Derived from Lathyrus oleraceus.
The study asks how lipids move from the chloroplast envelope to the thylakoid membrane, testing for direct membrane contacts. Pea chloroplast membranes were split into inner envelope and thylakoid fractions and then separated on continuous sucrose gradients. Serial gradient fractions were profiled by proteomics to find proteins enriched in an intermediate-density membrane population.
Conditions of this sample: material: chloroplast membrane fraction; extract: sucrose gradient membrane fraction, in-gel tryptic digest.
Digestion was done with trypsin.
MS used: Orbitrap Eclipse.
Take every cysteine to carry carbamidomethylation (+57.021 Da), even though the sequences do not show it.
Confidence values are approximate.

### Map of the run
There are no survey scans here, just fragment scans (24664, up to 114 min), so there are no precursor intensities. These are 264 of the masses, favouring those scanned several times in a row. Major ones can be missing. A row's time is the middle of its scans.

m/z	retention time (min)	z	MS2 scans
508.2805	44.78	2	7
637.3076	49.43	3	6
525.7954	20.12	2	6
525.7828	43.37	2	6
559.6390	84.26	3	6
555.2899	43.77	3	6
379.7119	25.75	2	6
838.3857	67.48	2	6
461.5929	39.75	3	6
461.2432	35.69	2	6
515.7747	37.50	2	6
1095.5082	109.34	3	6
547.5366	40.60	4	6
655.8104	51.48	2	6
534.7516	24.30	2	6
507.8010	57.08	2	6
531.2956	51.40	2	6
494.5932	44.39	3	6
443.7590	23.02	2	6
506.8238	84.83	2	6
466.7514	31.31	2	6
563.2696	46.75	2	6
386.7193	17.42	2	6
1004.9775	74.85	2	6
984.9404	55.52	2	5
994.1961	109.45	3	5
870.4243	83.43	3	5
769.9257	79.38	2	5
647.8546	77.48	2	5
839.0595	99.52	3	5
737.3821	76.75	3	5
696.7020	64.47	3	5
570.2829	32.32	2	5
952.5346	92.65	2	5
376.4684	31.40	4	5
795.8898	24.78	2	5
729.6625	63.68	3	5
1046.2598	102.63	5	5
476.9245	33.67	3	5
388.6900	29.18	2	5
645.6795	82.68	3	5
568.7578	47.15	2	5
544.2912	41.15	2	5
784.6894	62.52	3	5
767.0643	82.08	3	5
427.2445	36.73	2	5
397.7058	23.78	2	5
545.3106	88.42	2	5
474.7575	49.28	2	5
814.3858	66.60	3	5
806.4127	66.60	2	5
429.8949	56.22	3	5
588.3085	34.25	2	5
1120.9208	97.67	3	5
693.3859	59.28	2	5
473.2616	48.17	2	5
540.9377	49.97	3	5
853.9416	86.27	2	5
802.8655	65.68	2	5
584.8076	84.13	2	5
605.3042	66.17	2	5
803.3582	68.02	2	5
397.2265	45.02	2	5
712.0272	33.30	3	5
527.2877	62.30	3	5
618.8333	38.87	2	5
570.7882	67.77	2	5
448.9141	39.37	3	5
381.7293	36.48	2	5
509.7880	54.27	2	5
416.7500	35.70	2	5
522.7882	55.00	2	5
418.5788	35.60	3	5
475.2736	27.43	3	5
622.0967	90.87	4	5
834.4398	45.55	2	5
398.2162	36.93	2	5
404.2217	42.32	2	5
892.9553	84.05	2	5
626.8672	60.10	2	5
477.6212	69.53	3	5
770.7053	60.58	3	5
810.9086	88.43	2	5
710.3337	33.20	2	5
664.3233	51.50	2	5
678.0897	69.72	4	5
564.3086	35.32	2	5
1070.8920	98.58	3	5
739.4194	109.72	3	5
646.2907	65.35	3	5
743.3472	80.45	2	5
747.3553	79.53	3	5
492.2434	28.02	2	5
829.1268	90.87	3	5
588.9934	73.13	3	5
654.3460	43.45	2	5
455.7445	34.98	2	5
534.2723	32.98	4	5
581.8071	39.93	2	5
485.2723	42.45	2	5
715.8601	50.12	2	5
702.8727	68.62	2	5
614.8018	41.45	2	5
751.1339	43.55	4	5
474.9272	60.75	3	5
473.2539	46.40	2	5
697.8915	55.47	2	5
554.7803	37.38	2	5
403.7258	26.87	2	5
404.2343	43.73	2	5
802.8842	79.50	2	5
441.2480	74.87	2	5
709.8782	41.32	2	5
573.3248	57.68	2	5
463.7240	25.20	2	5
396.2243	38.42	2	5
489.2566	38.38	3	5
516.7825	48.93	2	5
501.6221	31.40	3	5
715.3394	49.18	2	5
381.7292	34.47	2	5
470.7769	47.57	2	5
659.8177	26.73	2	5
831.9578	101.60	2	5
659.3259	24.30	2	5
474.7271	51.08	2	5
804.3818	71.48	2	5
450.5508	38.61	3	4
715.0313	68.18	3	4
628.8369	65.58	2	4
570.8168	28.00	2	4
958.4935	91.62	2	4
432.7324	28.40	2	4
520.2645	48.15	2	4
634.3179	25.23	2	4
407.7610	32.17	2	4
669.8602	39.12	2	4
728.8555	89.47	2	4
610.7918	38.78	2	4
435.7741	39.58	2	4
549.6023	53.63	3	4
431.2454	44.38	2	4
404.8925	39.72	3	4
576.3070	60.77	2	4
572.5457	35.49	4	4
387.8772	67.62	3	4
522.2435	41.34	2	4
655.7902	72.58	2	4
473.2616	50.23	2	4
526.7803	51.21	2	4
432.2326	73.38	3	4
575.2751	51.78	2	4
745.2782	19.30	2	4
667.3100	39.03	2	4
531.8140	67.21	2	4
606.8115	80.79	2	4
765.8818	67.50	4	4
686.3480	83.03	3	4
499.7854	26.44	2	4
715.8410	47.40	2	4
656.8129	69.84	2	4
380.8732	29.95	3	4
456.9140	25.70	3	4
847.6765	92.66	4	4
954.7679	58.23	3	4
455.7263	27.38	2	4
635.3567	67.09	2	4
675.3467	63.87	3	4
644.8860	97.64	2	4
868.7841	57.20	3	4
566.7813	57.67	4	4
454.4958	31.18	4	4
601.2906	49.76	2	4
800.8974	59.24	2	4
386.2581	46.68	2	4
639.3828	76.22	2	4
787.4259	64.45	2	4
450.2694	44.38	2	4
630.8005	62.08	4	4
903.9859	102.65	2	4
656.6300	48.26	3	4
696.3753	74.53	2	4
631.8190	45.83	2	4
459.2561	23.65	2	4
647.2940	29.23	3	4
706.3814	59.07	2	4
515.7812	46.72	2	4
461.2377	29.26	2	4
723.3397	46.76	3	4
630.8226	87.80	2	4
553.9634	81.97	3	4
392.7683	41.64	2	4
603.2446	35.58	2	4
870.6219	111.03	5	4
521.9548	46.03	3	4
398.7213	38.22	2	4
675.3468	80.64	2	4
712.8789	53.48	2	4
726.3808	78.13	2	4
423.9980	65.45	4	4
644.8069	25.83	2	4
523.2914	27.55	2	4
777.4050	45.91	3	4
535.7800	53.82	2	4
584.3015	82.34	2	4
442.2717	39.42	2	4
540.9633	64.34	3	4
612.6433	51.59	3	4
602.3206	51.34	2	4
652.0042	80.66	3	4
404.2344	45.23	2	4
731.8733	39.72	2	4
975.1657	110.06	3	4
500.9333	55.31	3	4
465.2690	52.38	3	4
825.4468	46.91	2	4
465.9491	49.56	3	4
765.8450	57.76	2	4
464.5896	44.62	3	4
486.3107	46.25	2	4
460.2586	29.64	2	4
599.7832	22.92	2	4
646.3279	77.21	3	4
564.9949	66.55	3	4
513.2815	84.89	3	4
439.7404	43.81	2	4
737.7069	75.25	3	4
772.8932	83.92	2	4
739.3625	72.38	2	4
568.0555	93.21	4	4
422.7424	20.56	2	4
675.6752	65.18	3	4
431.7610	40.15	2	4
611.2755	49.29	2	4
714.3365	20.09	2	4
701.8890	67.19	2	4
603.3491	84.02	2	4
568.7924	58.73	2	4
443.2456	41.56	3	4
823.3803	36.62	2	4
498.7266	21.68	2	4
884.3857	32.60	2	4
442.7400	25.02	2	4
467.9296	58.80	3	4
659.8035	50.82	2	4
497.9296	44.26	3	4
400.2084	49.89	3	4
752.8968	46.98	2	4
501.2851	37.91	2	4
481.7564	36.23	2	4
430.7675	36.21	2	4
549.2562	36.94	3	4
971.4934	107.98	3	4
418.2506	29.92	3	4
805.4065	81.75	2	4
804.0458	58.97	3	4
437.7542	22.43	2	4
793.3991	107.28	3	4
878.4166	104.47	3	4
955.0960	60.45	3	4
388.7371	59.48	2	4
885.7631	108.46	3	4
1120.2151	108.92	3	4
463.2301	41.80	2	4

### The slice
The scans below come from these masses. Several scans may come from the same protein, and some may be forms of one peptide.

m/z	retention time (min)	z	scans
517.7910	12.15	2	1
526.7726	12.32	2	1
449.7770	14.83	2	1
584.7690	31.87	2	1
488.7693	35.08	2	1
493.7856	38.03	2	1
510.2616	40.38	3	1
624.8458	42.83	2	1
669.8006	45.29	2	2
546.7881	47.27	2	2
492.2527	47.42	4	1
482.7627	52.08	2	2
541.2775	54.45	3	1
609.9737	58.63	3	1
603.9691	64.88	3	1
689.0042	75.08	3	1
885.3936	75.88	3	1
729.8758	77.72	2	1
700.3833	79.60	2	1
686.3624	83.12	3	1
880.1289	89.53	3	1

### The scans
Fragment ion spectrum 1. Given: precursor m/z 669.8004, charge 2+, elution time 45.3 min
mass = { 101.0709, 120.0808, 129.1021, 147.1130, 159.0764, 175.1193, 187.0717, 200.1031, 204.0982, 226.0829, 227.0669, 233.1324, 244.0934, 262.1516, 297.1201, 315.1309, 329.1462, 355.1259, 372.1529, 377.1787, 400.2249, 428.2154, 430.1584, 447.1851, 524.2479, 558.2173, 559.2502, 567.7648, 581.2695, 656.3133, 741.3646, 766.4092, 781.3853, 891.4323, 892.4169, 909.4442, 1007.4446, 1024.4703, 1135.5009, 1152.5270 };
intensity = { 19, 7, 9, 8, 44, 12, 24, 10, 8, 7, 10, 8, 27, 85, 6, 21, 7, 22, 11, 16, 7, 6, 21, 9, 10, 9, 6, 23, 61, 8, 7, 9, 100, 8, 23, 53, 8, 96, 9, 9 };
Putative peptide: DAQDQLSGFDSR [99%]
Source protein: Geranylgeranyl diphosphate synthase (KIW84_042780, A0A9D4XGF5)
Interpreted peaks: y1 = 175.1193 | y2 = 262.1516 | y3 = 377.1787 | y4 = 524.2479 | y5 = 581.2695 | y7 = 781.3853 | y8 = 909.4442 | y9 = 1024.4703 | y10 = 1152.5270 | b2 = 187.0717 | b3 = 315.1309 | b4 = 430.1584 | b5 = 558.2173 | y8-18 = 891.4323 | y8-17 = 892.4169 | y9-17 = 1007.4446 | y10-17 = 1135.5009 | y10-18^2+ = 567.7648 | b3-18 = 297.1201 | a2 = 159.0764 | int(AQ) = 200.1031 | int(QD) = 244.0934 | int(QDQ) = 372.1529 | immonium Q = 101.0709 | immonium F = 120.0808

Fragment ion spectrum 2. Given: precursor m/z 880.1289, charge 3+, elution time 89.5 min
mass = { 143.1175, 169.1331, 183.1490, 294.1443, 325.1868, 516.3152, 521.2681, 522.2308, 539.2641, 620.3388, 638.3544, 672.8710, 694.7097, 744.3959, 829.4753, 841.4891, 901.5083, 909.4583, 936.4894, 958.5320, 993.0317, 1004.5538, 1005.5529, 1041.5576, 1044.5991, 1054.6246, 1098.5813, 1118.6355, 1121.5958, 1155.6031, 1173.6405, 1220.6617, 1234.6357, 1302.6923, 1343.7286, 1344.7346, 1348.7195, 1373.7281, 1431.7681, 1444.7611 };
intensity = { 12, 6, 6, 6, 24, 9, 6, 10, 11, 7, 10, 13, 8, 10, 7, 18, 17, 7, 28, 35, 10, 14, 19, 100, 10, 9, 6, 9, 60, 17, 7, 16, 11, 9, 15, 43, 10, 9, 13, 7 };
Putative peptide: GLGTGGNPLLGEQAAEESKEAIANALK [99%]
Source protein: FtsZ protein (ftsZ, O65875)
Interpreted peaks: y5 = 516.3152 | y8 = 829.4753 | y10 = 1044.5991 | y11 = 1173.6405 | y12 = 1302.6923 | y13 = 1373.7281 | y14 = 1444.7611 | y18^2+ = 936.4894 | y19^2+ = 993.0317 | y20^2+ = 1041.5576 | y21^2+ = 1098.5813 | y23^2+ = 1155.6031 | y25^2+ = 1234.6357 | a2 = 143.1175 | int(NPL) = 325.1868 | int(PLLGEQ) = 638.3544

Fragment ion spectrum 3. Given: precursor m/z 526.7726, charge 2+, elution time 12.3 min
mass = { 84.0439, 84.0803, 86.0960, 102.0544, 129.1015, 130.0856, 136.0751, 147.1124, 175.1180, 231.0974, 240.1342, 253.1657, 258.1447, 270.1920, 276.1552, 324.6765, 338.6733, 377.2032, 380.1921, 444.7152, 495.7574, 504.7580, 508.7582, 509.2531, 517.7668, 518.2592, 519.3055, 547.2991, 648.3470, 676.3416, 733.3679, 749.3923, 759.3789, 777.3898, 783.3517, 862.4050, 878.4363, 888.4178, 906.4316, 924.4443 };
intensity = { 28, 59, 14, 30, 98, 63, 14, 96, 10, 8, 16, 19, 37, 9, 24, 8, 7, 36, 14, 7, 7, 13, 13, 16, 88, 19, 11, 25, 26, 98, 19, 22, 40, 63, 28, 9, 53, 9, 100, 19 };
Putative peptide: IRGGYETEK [99%]
Source protein: DUF220 domain-containing protein (KIW84_043673, A0A9D4XIY8)
Interpreted peaks: y1 = 147.1124 | y2 = 276.1552 | y3 = 377.2032 | y7 = 783.3517 | b2 = 270.1920 | b5 = 547.2991 | b6 = 676.3416 | b6^2+ = 338.6733 | b7 = 777.3898 | b8 = 906.4316 | y1-18 = 129.1015 | y1-17 = 130.0856 | y2-18 = 258.1447 | b2-17 = 253.1657 | b7-18 = 759.3789 | b7-18^2+ = 380.1921 | b8-18 = 888.4178 | b8-18^2+ = 444.7152 | a5 = 519.3055 | a6 = 648.3470 | a7 = 749.3923 | a8 = 878.4363 | parent-18^2+ = 517.7668 | parent-17^2+ = 518.2592 | int(ET) = 231.0974 | immonium E-18 = 84.0439 | immonium K-17 = 84.0803 | immonium L/I = 86.0960 | immonium E = 102.0544 | immonium Y = 136.0751

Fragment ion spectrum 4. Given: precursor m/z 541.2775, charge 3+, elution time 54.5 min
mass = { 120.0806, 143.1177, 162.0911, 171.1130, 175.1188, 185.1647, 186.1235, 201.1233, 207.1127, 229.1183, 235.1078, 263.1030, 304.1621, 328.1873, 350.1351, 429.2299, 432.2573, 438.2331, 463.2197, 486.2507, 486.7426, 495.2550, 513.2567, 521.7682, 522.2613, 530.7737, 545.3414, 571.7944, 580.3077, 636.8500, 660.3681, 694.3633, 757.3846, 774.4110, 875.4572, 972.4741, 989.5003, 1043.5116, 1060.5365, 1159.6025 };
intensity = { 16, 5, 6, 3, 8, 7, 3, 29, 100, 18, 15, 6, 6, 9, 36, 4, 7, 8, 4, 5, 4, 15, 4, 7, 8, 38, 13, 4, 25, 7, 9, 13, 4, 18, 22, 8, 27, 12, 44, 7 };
Putative peptide: SFDLVANTNDIKER [99%]
Source protein: DUF220 domain-containing protein (KIW84_043673, A0A9D4XIY8)
Interpreted peaks: y1 = 175.1188 | y2 = 304.1621 | y3 = 432.2573 | y4 = 545.3414 | y5 = 660.3681 | y6 = 774.4110 | y7 = 875.4572 | y7^2+ = 438.2331 | y8 = 989.5003 | y8^2+ = 495.2550 | y9 = 1060.5365 | y9^2+ = 530.7737 | y10 = 1159.6025 | y10^2+ = 580.3077 | y11^2+ = 636.8500 | y12^2+ = 694.3633 | b2 = 235.1078 | b3 = 350.1351 | b4 = 463.2197 | y6-17 = 757.3846 | y7-18^2+ = 429.2299 | y8-17 = 972.4741 | y8-18^2+ = 486.2507 | y8-17^2+ = 486.7426 | y9-17 = 1043.5116 | y9-18^2+ = 521.7682 | y9-17^2+ = 522.2613 | y10-17^2+ = 571.7944 | a2 = 207.1127 | int(VA-28) = 143.1177 | int(VA) = 171.1130 | int(DL-28) = 201.1233 | int(DL) = 229.1183 | int(FD) = 263.1030 | int(DLV) = 328.1873 | immonium F = 120.0806

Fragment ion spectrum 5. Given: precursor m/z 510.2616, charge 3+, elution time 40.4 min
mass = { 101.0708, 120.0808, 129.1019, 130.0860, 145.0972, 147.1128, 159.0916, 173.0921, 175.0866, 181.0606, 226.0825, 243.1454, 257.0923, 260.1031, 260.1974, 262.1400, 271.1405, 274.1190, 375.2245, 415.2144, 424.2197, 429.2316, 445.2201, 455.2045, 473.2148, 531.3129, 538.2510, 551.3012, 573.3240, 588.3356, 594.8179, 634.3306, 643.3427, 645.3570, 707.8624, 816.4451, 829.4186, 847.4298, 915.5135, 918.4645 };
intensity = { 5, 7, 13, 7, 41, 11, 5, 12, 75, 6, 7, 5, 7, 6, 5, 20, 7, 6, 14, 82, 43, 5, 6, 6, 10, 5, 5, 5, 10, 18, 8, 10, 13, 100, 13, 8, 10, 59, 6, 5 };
Putative peptide: ENPSWVDKPSEIK [90%]
Source protein: DUF220 domain-containing protein (KIW84_043673, A0A9D4XIY8)
Interpreted peaks: y1 = 147.1128 | y2 = 260.1974 | y5 = 573.3240 | y7 = 816.4451 | y8 = 915.5135 | y9^2+ = 551.3012 | y10^2+ = 594.8179 | y11^2+ = 643.3427 | y11^3+ = 429.2316 | y1-18 = 129.1019 | y1-17 = 130.0860 | b2-18 = 226.0825 | immonium W = 159.0916

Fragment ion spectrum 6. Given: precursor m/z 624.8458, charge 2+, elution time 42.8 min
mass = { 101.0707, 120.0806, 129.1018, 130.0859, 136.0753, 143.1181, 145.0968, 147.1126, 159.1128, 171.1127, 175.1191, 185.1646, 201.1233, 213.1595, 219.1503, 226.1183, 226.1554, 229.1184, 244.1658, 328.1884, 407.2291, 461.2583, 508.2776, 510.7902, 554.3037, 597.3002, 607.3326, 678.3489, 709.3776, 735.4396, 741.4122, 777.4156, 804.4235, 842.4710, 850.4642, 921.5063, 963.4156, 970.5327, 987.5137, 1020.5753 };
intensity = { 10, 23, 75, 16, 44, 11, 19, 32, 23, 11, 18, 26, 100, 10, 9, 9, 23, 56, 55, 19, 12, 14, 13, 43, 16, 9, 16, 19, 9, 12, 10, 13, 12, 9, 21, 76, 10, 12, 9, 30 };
Putative peptide: DLVADKVTYPK [99%]
Source protein: Geranylgeranyl diphosphate synthase (KIW84_042780, A0A9D4XGF5)
Interpreted peaks: y1 = 147.1126 | y2 = 244.1658 | y3 = 407.2291 | y4 = 508.2776 | y6 = 735.4396 | y7 = 850.4642 | y8 = 921.5063 | y8^2+ = 461.2583 | y9 = 1020.5753 | y9^2+ = 510.7902 | b2 = 229.1184 | b3 = 328.1884 | b7 = 741.4122 | b8 = 842.4710 | y1-18 = 129.1018 | y1-17 = 130.0859 | y2-18 = 226.1554 | b9-18 = 987.5137 | a2 = 201.1233 | int(VA-28) = 143.1181 | int(VA) = 171.1127 | int(LV-28) = 185.1646 | int(LV) = 213.1595 | immonium Y = 136.0753

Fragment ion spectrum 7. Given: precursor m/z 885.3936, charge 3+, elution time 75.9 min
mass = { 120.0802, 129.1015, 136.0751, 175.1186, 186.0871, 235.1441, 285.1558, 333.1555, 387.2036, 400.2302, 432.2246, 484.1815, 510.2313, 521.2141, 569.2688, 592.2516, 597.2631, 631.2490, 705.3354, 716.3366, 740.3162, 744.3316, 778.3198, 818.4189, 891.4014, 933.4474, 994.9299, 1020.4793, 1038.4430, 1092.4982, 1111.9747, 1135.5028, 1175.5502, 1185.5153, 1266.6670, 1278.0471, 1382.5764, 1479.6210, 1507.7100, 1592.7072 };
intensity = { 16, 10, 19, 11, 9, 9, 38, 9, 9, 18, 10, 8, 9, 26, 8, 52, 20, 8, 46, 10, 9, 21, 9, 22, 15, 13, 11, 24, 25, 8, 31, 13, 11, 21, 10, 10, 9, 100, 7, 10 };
Putative peptide: VGQFFSGSDHLPSCDSDIIAGCER [99%]
Source protein: Mitochondrial fission 1 protein (KIW84_020528, A0A9D5B7G4)
Interpreted peaks: y1 = 175.1186 | y4 = 521.2141 | y5 = 592.2516 | y6 = 705.3354 | y7 = 818.4189 | y8 = 933.4474 | y9 = 1020.4793 | y10 = 1135.5028 | y12 = 1382.5764 | y13 = 1479.6210 | y13^2+ = 740.3162 | y14 = 1592.7072 | y18^2+ = 994.9299 | y19^2+ = 1038.4430 | y20^2+ = 1111.9747 | y21^2+ = 1185.5153 | y23^2+ = 1278.0471 | b3 = 285.1558 | b4 = 432.2246 | b11 = 1175.5502 | a2 = 129.1015 | int(GQ) = 186.0871 | int(GQF) = 333.1555 | int(QFFS) = 510.2313 | immonium F = 120.0802

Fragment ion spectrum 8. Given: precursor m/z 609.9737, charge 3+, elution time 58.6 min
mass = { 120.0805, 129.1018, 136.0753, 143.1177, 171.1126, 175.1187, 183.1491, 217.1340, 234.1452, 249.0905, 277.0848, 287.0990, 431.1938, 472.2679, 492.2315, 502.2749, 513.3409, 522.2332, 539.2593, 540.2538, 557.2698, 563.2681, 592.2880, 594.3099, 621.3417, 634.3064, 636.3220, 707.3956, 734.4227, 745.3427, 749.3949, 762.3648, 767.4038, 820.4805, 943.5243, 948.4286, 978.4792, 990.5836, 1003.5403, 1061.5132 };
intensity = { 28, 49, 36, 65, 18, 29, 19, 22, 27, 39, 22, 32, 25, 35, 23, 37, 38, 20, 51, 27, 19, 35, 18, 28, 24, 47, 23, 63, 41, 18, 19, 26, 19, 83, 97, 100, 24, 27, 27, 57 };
Against scan 2, this peptide measures about 810.47 Da lighter. Moved by the same mass: scan 2's y12 to 492.2315 (y4 here), y13 to 563.2681 (y5 here), y14 to 634.3064 (y6 here).
Putative peptide: GLGTGGNPLLGEQAAEESK [99%]
Source protein: FtsZ protein (ftsZ, O65875)
Interpreted peaks: y2 = 234.1452 | y4 = 492.2315 | y5 = 563.2681 | y6 = 634.3064 | y7 = 762.3648 | y9 = 948.4286 | y10 = 1061.5132 | b2 = 171.1126 | b7 = 557.2698 | b9 = 767.4038 | y1-18 = 129.1018 | y7-17 = 745.3427 | b7-18 = 539.2593 | b9-18 = 749.3949 | a2 = 143.1177

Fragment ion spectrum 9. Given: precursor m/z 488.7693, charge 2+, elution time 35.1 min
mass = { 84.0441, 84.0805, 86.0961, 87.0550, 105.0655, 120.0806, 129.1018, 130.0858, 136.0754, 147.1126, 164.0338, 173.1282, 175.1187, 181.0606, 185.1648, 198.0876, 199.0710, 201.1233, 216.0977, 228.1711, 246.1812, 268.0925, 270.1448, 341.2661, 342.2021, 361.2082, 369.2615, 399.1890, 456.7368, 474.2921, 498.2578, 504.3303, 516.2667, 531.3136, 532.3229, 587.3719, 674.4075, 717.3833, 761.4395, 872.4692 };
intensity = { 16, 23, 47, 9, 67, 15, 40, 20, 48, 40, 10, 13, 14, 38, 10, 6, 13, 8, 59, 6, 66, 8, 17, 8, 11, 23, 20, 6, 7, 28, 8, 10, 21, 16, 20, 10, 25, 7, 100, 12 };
Putative peptide: SQSSILDVK [99%]
Source protein: Uncharacterized protein (KIW84_062524, A0A9D4W7T9)
Interpreted peaks: y1 = 147.1126 | y2 = 246.1812 | y3 = 361.2082 | y4 = 474.2921 | y5 = 587.3719 | y6 = 674.4075 | y7 = 761.4395 | b2 = 216.0977 | y1-18 = 129.1018 | y1-17 = 130.0858 | y2-18 = 228.1711 | y8-17 = 872.4692 | b2-18 = 198.0876 | b2-17 = 199.0710 | int(SI-28) = 173.1282 | int(SI) = 201.1233 | int(ILD) = 342.2021 | immonium Q-17 = 84.0441 | immonium K-17 = 84.0805 | immonium L/I = 86.0961

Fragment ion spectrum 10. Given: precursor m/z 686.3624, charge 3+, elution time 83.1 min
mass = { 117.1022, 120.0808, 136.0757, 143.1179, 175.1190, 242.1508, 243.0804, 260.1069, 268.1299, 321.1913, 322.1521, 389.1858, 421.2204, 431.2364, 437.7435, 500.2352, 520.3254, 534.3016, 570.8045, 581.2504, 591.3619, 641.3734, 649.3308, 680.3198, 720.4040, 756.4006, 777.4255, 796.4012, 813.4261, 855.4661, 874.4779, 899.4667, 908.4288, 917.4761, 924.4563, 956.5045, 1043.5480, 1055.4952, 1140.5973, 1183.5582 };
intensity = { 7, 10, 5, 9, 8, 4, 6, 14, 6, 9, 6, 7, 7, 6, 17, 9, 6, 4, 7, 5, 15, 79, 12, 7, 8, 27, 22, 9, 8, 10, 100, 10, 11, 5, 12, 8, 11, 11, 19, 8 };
Putative peptide: GIAM[Oxidation]LQSSLPSTVDPLQQR [99%]
Source protein: Mitochondrial fission 1 protein (KIW84_020528, A0A9D5B7G4)
Interpreted peaks: y1 = 175.1190 | y3 = 431.2364 | y5 = 641.3734 | y5^2+ = 321.1913 | y6 = 756.4006 | y7 = 855.4661 | y9 = 1043.5480 | y10 = 1140.5973 | y10^2+ = 570.8045 | b3 = 242.1508 | b4 = 389.1858 | b9 = 917.4761 | b9-18 = 899.4667 | a2 = 143.1179 | int(PSTVD) = 500.2352
Probably co-isolated: VCPSHVLDFQPGEAFVVR (3+, m/z 686.35): b2 = 260.1069 | y4 = 520.3254 | b5 = 581.2504 | y5 = 591.3619 | b6 = 680.3198 | y6 = 720.4040 | y7 = 777.4255 | y8 = 874.4779 | b8 = 908.4288 | b9 = 1055.4952 | b10 = 1183.5582

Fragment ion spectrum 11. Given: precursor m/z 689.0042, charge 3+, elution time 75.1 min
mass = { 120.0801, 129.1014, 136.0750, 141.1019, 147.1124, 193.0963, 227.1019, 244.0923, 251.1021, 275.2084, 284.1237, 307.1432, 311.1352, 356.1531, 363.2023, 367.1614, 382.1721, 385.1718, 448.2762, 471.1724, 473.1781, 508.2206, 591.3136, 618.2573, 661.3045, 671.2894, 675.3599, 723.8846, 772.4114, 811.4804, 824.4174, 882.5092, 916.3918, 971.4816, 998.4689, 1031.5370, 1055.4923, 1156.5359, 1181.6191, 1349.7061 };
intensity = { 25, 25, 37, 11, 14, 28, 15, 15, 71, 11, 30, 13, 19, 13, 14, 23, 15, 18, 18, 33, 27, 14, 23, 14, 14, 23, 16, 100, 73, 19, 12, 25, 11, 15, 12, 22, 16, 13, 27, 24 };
Putative peptide: DYQDPPPAPLFDSAEFKK [90%]
Source protein: Aquaporin PIP2-7 (PIP2-2, W0M6C5)
Interpreted peaks: y1 = 147.1124 | y2 = 275.2084 | y7 = 824.4174 | y8 = 971.4816 | y10 = 1181.6191 | y10^2+ = 591.3136 | y12 = 1349.7061 | y12^2+ = 675.3599 | y13^2+ = 723.8846 | y14^2+ = 772.4114 | y1-18 = 129.1014 | a2 = 251.1021 | int(QD) = 244.0923 | int(PPPA) = 363.2023 | immonium F = 120.0801 | immonium Y = 136.0750

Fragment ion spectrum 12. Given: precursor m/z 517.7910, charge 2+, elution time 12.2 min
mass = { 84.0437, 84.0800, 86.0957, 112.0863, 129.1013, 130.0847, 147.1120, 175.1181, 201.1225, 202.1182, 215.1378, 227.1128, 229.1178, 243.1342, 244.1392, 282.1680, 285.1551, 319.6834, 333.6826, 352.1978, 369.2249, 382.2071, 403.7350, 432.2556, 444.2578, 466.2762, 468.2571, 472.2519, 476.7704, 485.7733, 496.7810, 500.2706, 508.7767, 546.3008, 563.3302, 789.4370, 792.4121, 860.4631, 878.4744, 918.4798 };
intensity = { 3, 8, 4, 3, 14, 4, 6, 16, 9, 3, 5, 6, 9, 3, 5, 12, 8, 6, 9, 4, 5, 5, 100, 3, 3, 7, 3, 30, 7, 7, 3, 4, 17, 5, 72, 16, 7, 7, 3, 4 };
Putative peptide: VESRPPPPR [99%]
Source protein: FtsZ protein (ftsZ, O65875)
Interpreted peaks: y1 = 175.1181 | y3 = 369.2249 | y4 = 466.2762 | y5 = 563.3302 | y5^2+ = 282.1680 | y7^2+ = 403.7350 | y8^2+ = 468.2571 | b2 = 229.1178 | b4 = 472.2519 | b5^2+ = 285.1551 | b6^2+ = 333.6826 | b7^2+ = 382.2071 | b8 = 860.4631 | y3-17 = 352.1978 | y5-17 = 546.3008 | y7-17 = 789.4370 | y8-17 = 918.4798 | a2 = 201.1225 | a4 = 444.2578 | int(SR) = 244.1392 | immonium E-18 = 84.0437 | immonium R-17 = 112.0863

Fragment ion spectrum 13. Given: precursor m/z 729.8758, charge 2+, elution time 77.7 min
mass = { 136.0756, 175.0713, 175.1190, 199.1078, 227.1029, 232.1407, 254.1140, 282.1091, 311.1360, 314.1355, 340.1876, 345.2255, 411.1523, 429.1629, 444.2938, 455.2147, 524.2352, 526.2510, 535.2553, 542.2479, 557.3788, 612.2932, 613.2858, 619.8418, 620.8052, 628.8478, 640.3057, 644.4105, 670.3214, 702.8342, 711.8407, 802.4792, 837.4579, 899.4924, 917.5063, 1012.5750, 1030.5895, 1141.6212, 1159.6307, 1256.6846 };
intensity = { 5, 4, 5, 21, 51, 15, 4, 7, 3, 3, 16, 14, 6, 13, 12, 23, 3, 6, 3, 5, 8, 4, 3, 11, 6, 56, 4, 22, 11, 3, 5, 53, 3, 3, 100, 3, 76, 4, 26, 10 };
Putative peptide: DSPELDASSLVIGR [99%]
Source protein: PPIase cyclophilin-type domain-containing protein (KIW84_041491, A0A9D4XD10)
Interpreted peaks: y1 = 175.1190 | y2 = 232.1407 | y3 = 345.2255 | y4 = 444.2938 | y5 = 557.3788 | y6 = 644.4105 | y8 = 802.4792 | y9 = 917.5063 | y10 = 1030.5895 | y11 = 1159.6307 | y12 = 1256.6846 | y12^2+ = 628.8478 | b4 = 429.1629 | b5 = 542.2479 | y9-18 = 899.4924 | y10-18 = 1012.5750 | y11-18 = 1141.6212 | y12-18^2+ = 619.8418 | b3-18 = 282.1091 | b4-18 = 411.1523 | b5-18 = 524.2352 | a2 = 175.0713 | int(PE-28) = 199.1078 | int(PE) = 227.1029 | int(SPE) = 314.1355 | int(PEL) = 340.1876 | int(PELD) = 455.2147 | int(PELDA) = 526.2510 | int(PELDAS) = 613.2858

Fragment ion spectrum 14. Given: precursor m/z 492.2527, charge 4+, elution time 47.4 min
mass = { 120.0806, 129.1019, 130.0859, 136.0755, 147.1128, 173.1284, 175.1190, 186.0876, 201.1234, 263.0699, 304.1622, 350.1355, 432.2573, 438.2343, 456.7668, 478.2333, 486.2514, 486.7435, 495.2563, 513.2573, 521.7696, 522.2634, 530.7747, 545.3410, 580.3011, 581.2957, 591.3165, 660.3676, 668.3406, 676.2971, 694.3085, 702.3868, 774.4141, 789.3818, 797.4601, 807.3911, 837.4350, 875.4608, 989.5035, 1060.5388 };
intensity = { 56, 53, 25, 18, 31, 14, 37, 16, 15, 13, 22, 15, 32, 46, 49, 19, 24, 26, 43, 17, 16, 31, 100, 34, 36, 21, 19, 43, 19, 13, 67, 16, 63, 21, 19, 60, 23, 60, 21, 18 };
Against scan 4, this peptide measures about 344.17 Da heavier. The peaks in common include scan 4's y6, y7, y7^2+, y8, y8^2+, y9, y9^2+ and y10^2+. Shifted by that mass: that scan's b3 to 694.3085 (b6 here), b4 to 807.3911 (b7 here).
Putative peptide: TDKSFDLVANTNDIKER [99%]
Source protein: DUF220 domain-containing protein (KIW84_043673, A0A9D4XIY8)
Interpreted peaks: y1 = 175.1190 | y2 = 304.1622 | y3 = 432.2573 | y4 = 545.3410 | y5 = 660.3676 | y6 = 774.4141 | y7 = 875.4608 | y7^2+ = 438.2343 | y8 = 989.5035 | y8^2+ = 495.2563 | y9 = 1060.5388 | y9^2+ = 530.7747 | y10^2+ = 580.3011 | b6 = 694.3085 | b7 = 807.3911 | y8-18^2+ = 486.2514 | y8-17^2+ = 486.7435 | y9-18^2+ = 521.7696 | y9-17^2+ = 522.2634 | b6-18 = 676.2971 | b7-18 = 789.3818 | int(AN) = 186.0876 | int(SFD) = 350.1355 | int(DKSF) = 478.2333 | immonium F = 120.0806

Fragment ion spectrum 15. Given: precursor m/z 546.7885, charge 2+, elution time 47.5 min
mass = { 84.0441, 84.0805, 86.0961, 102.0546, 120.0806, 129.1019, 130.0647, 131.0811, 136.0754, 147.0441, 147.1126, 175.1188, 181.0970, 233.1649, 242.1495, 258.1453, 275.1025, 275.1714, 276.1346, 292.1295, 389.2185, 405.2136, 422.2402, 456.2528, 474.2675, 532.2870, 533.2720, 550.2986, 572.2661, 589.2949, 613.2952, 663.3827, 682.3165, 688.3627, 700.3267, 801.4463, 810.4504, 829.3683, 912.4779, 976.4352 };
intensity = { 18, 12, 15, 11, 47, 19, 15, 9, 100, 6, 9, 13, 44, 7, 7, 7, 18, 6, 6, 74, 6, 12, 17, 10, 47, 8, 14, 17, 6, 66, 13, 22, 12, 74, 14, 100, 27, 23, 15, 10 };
Putative peptide: unidentified
A peptide near this m/z would explain some peaks: KPGTDNSEFLQFQK (3+, m/z 546.94): y1 = 147.1126 | y2 = 275.1714 | y3 = 422.2402 | y4 = 550.2986 | b6 = 613.2952 | y5 = 663.3827 | b7 = 700.3267 | y6 = 810.4504 | b8 = 829.3683 | b9 = 976.4352

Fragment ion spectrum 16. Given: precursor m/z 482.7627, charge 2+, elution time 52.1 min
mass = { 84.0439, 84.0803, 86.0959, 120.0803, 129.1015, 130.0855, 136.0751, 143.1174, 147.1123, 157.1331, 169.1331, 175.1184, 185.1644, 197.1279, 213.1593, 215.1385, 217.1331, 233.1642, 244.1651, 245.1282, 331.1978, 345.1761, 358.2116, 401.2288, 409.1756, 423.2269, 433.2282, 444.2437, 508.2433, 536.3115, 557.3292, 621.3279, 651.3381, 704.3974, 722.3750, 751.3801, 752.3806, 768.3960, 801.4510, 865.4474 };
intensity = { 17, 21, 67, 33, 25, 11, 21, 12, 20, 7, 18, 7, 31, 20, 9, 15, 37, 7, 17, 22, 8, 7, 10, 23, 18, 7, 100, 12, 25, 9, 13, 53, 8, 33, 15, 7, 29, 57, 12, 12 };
Putative peptide: VPFLVM[Oxidation]DK [99%]
Source protein: Uncharacterized protein (KIW84_062524, A0A9D4W7T9)
Interpreted peaks: y1 = 147.1123 | y3 = 409.1756 | y4 = 508.2433 | y5 = 621.3279 | y6 = 768.3960 | y7 = 865.4474 | y7^2+ = 433.2282 | b2 = 197.1279 | y1-18 = 129.1015 | y1-17 = 130.0855 | y3-64 = 345.1761 | y4-64 = 444.2437 | y5-64 = 557.3292 | y6-64 = 704.3974 | y7-64 = 801.4510 | y7-64^2+ = 401.2288 | a2 = 169.1331 | int(LV-28) = 185.1644 | int(LV) = 213.1593 | int(PF-28) = 217.1331 | int(PF) = 245.1282 | int(PFL) = 358.2116 | immonium K-17 = 84.0803 | immonium L/I = 86.0959 | immonium F = 120.0803

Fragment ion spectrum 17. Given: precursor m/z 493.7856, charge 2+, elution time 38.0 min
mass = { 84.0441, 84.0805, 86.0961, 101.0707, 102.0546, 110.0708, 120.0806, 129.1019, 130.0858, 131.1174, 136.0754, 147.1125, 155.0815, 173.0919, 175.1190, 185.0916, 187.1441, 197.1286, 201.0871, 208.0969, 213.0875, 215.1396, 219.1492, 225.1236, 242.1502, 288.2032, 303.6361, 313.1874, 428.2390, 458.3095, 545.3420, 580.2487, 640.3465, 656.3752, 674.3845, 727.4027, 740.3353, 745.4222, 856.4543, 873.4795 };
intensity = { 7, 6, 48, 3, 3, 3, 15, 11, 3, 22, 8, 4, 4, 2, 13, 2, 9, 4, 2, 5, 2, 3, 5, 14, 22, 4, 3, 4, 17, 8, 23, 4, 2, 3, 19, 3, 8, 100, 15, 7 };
Putative peptide: LQAESGLLR [99%]
Source protein: Uncharacterized protein (KIW84_062524, A0A9D4W7T9)
Interpreted peaks: y1 = 175.1190 | y2 = 288.2032 | y4 = 458.3095 | y5 = 545.3420 | y6 = 674.3845 | y7 = 745.4222 | y8 = 873.4795 | b2 = 242.1502 | b3 = 313.1874 | y6-18 = 656.3752 | y8-17 = 856.4543 | y8-18^2+ = 428.2390 | b2-17 = 225.1236 | int(AE-28) = 173.0919 | int(AE) = 201.0871 | immonium E-18 = 84.0441 | immonium L/I = 86.0961 | immonium Q = 101.0707 | immonium E = 102.0546

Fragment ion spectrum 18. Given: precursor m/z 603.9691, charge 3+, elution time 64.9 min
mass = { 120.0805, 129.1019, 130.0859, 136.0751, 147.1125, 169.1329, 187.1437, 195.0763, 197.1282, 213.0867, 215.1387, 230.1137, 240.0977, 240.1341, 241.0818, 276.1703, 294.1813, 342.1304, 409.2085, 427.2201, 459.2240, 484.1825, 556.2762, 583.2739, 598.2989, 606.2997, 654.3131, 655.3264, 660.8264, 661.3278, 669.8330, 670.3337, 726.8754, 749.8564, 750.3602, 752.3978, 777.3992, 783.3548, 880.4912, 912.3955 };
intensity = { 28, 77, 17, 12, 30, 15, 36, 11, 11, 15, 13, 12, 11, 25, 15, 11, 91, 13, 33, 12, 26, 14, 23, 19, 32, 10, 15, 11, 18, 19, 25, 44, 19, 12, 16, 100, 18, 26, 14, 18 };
Putative peptide: QETIEAEEKPVFDFK [99%]
Source protein: Geranylgeranyl diphosphate synthase (KIW84_042780, A0A9D4XGF5)
Interpreted peaks: y1 = 147.1125 | y2 = 294.1813 | y3 = 409.2085 | y4 = 556.2762 | y6 = 752.3978 | y7 = 880.4912 | y11^2+ = 669.8330 | y1-18 = 129.1019 | y1-17 = 130.0859 | y2-18 = 276.1703 | y11-18^2+ = 660.8264 | b2-18 = 240.0977 | b2-17 = 241.0818 | b3-17 = 342.1304 | b5-18 = 583.2739 | b6-18 = 654.3131 | b7-18 = 783.3548 | b8-18 = 912.3955 | b13-18^2+ = 749.8564 | a2 = 230.1137 | parent-17^3+ = 598.2989 | int(PV-28) = 169.1329 | int(TI-28) = 187.1437 | int(PV) = 197.1282 | int(TI) = 215.1387 | int(PVFD) = 459.2240 | immonium F = 120.0805 | y11-18^2+ isotope = 661.3278 | b13-18^2+ isotope = 750.3602

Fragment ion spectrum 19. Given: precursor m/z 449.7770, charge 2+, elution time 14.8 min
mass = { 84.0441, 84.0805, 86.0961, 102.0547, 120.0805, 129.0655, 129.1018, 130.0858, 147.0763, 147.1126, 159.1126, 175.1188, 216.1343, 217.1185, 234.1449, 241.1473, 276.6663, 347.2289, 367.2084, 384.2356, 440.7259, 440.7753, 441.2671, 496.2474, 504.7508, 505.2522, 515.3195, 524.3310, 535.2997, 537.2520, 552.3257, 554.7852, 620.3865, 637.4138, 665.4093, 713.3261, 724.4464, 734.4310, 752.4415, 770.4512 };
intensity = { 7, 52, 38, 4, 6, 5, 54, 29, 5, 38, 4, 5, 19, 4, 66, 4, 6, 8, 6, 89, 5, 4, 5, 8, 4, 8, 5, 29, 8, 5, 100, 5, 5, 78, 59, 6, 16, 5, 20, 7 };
Putative peptide: RLNPAISK [99%]
Source protein: DUF220 domain-containing protein (KIW84_043673, A0A9D4XIY8)
Interpreted peaks: y1 = 147.1126 | y2 = 234.1449 | y3 = 347.2289 | y5 = 515.3195 | b3 = 384.2356 | b4^2+ = 241.1473 | b5 = 552.3257 | b5^2+ = 276.6663 | b6 = 665.4093 | b7 = 752.4415 | y1-18 = 129.1018 | y1-17 = 130.0858 | y2-18 = 216.1343 | y2-17 = 217.1185 | b3-17 = 367.2084 | b5-17 = 535.2997 | b7-18 = 734.4310 | a5 = 524.3310 | a6 = 637.4138 | a7 = 724.4464 | parent-18^2+ = 440.7753 | parent-17^2+ = 441.2671 | immonium K-17 = 84.0805 | immonium L/I = 86.0961

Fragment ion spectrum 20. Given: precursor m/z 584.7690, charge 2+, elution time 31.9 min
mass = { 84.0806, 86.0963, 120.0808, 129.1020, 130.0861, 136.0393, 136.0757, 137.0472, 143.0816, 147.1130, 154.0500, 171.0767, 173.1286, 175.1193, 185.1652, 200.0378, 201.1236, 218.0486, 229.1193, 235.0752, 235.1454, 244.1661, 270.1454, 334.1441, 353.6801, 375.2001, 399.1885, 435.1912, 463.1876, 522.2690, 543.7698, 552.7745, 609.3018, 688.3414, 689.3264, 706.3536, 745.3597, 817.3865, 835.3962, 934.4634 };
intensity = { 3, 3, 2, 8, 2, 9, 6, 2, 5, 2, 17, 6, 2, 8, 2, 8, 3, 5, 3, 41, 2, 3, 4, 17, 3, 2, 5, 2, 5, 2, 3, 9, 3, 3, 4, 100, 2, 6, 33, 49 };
Putative peptide: SM[Oxidation]VEPSFAER [99%]
Source protein: FAD/NAD(P)-binding domain-containing protein (KIW84_074358, A0A9D4ZWS1)
Interpreted peaks: y1 = 175.1193 | y3 = 375.2001 | y4 = 522.2690 | y5 = 609.3018 | y6 = 706.3536 | y6^2+ = 353.6801 | y7 = 835.3962 | y8 = 934.4634 | b2 = 235.0752 | b3 = 334.1441 | b4 = 463.1876 | y6-18 = 688.3414 | y6-17 = 689.3264 | y7-18 = 817.3865 | b2-64 = 171.0767 | b3-64 = 270.1454 | b4-64 = 399.1885 | a4 = 435.1912 | parent-64^2+ = 552.7745 | int(VE-28) = 201.1236 | int(VE) = 229.1193 | immonium F = 120.0808

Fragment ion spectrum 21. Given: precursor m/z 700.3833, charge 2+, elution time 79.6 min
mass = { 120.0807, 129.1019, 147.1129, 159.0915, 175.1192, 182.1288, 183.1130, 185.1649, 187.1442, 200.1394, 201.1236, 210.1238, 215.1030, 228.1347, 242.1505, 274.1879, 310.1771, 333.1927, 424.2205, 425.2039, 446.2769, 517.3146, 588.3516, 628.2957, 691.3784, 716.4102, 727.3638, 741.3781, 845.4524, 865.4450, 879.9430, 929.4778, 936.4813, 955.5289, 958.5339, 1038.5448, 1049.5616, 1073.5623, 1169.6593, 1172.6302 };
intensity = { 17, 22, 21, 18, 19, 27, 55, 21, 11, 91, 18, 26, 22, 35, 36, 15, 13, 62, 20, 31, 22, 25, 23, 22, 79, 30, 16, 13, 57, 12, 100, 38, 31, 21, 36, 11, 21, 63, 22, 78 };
Putative peptide: QVVDLEQAAIWK [99%]
Source protein: DUF220 domain-containing protein (KIW84_043673, A0A9D4XIY8)
Interpreted peaks: y1 = 147.1129 | y2 = 333.1927 | y3 = 446.2769 | y4 = 517.3146 | y5 = 588.3516 | y6 = 716.4102 | y7 = 845.4524 | y8 = 958.5339 | y9 = 1073.5623 | y10 = 1172.6302 | b2 = 228.1347 | y1-18 = 129.1019 | b2-18 = 210.1238 | b3-17 = 310.1771 | b4-18 = 424.2205 | b4-17 = 425.2039 | b8-18 = 865.4450 | b9-18 = 936.4813 | b10-18 = 1049.5616 | a2 = 200.1394 | parent-18^2+ = 691.3784 | int(VD) = 215.1030 | immonium W = 159.0915

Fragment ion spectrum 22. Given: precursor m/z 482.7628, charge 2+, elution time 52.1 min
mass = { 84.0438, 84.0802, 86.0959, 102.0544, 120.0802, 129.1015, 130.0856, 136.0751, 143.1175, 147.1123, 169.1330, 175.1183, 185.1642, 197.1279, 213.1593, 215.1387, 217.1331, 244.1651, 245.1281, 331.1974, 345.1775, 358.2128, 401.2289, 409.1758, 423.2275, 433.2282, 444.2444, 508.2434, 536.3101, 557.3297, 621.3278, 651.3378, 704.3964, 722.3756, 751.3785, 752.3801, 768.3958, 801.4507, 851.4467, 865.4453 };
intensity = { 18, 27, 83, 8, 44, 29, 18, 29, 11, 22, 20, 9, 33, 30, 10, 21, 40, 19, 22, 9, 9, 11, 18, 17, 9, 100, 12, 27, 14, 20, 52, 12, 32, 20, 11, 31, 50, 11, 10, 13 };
The same precursor as scan 16 and at about the same time. Shared peaks include that scan's b2, y1, y3, y4, y5, y6, y7 and y7^2+.
Putative peptide: VPFLVM[Oxidation]DK [99%]
Source protein: Uncharacterized protein (KIW84_062524, A0A9D4W7T9)
Interpreted peaks: y1 = 147.1123 | y3 = 409.1758 | y4 = 508.2434 | y5 = 621.3278 | y6 = 768.3958 | y7 = 865.4453 | y7^2+ = 433.2282 | b2 = 197.1279 | y1-18 = 129.1015 | y1-17 = 130.0856 | y3-64 = 345.1775 | y4-64 = 444.2444 | y5-64 = 557.3297 | y6-64 = 704.3964 | y7-64 = 801.4507 | y7-64^2+ = 401.2289 | a2 = 169.1330 | int(LV-28) = 185.1642 | int(LV) = 213.1593 | int(PF-28) = 217.1331 | int(PF) = 245.1281 | int(PFL) = 358.2128 | immonium K-17 = 84.0802 | immonium L/I = 86.0959 | immonium F = 120.0802

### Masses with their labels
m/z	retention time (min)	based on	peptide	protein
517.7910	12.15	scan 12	VESRPPPPR	ftsZ
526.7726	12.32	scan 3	IRGGYETEK	DUF220 domain-containing protein (A0A9D4XIY8)
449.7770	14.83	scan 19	RLNPAISK	DUF220 domain-containing protein (A0A9D4XIY8)
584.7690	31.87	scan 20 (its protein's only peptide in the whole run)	SM[Oxidation]VEPSFAER	FAD/NAD(P)-binding domain-containing protein (A0A9D4ZWS1) (rests on one peptide)
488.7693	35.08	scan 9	SQSSILDVK	Uncharacterized protein (A0A9D4W7T9)
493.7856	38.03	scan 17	LQAESGLLR	Uncharacterized protein (A0A9D4W7T9)
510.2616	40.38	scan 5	ENPSWVDKPSEIK	DUF220 domain-containing protein (A0A9D4XIY8)
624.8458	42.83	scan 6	DLVADKVTYPK	Geranylgeranyl diphosphate synthase (A0A9D4XGF5)
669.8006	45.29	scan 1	DAQDQLSGFDSR	Geranylgeranyl diphosphate synthase (A0A9D4XGF5)
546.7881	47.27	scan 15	unknown	-
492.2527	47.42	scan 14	TDKSFDLVANTNDIKER	DUF220 domain-containing protein (A0A9D4XIY8)
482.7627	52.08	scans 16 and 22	VPFLVM[Oxidation]DK	Uncharacterized protein (A0A9D4W7T9)
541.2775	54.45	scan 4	SFDLVANTNDIKER	DUF220 domain-containing protein (A0A9D4XIY8)
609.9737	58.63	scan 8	GLGTGGNPLLGEQAAEESK	ftsZ
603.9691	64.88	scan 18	QETIEAEEKPVFDFK	Geranylgeranyl diphosphate synthase (A0A9D4XGF5)
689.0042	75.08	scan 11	DYQDPPPAPLFDSAEFKK	PIP2-2
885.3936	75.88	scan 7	VGQFFSGSDHLPSCDSDIIAGCER	Mitochondrial fission 1 protein (A0A9D5B7G4)
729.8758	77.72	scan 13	DSPELDASSLVIGR	PPIase cyclophilin-type domain-containing protein (A0A9D4XD10)
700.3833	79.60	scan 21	QVVDLEQAAIWK	DUF220 domain-containing protein (A0A9D4XIY8)
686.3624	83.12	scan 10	GIAM[Oxidation]LQSSLPSTVDPLQQR	Mitochondrial fission 1 protein (A0A9D5B7G4)
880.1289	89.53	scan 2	GLGTGGNPLLGEQAAEESKEAIANALK	ftsZ

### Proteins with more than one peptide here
- Scans 1, 6 and 18: 3 peptides of Geranylgeranyl diphosphate synthase (KIW84_042780, A0A9D4XGF5). These scans cover residues 64-78, 313-323 and 340-351 of its 368 residues.
- Scans 2, 8 and 12: 3 peptides of FtsZ protein (ftsZ, O65875). These scans cover residues 121-147 and 411-419 of its 423 residues.
- Scans 3, 4, 5, 14, 19 and 21: 6 peptides of DUF220 domain-containing protein (KIW84_043673, A0A9D4XIY8). These scans cover residues 25-32, 88-100, 156-167, 286-294 and 303-319 of its 337 residues.
- Scans 7 and 10: 2 peptides of Mitochondrial fission 1 protein (KIW84_020528, A0A9D5B7G4). These scans cover residues 15-38 and 76-94 of its 175 residues.
- Scans 9, 16, 17 and 22: 3 peptides of Uncharacterized protein (KIW84_062524, A0A9D4W7T9). These scans cover residues 202-210, 296-303 and 344-352 of its 424 residues.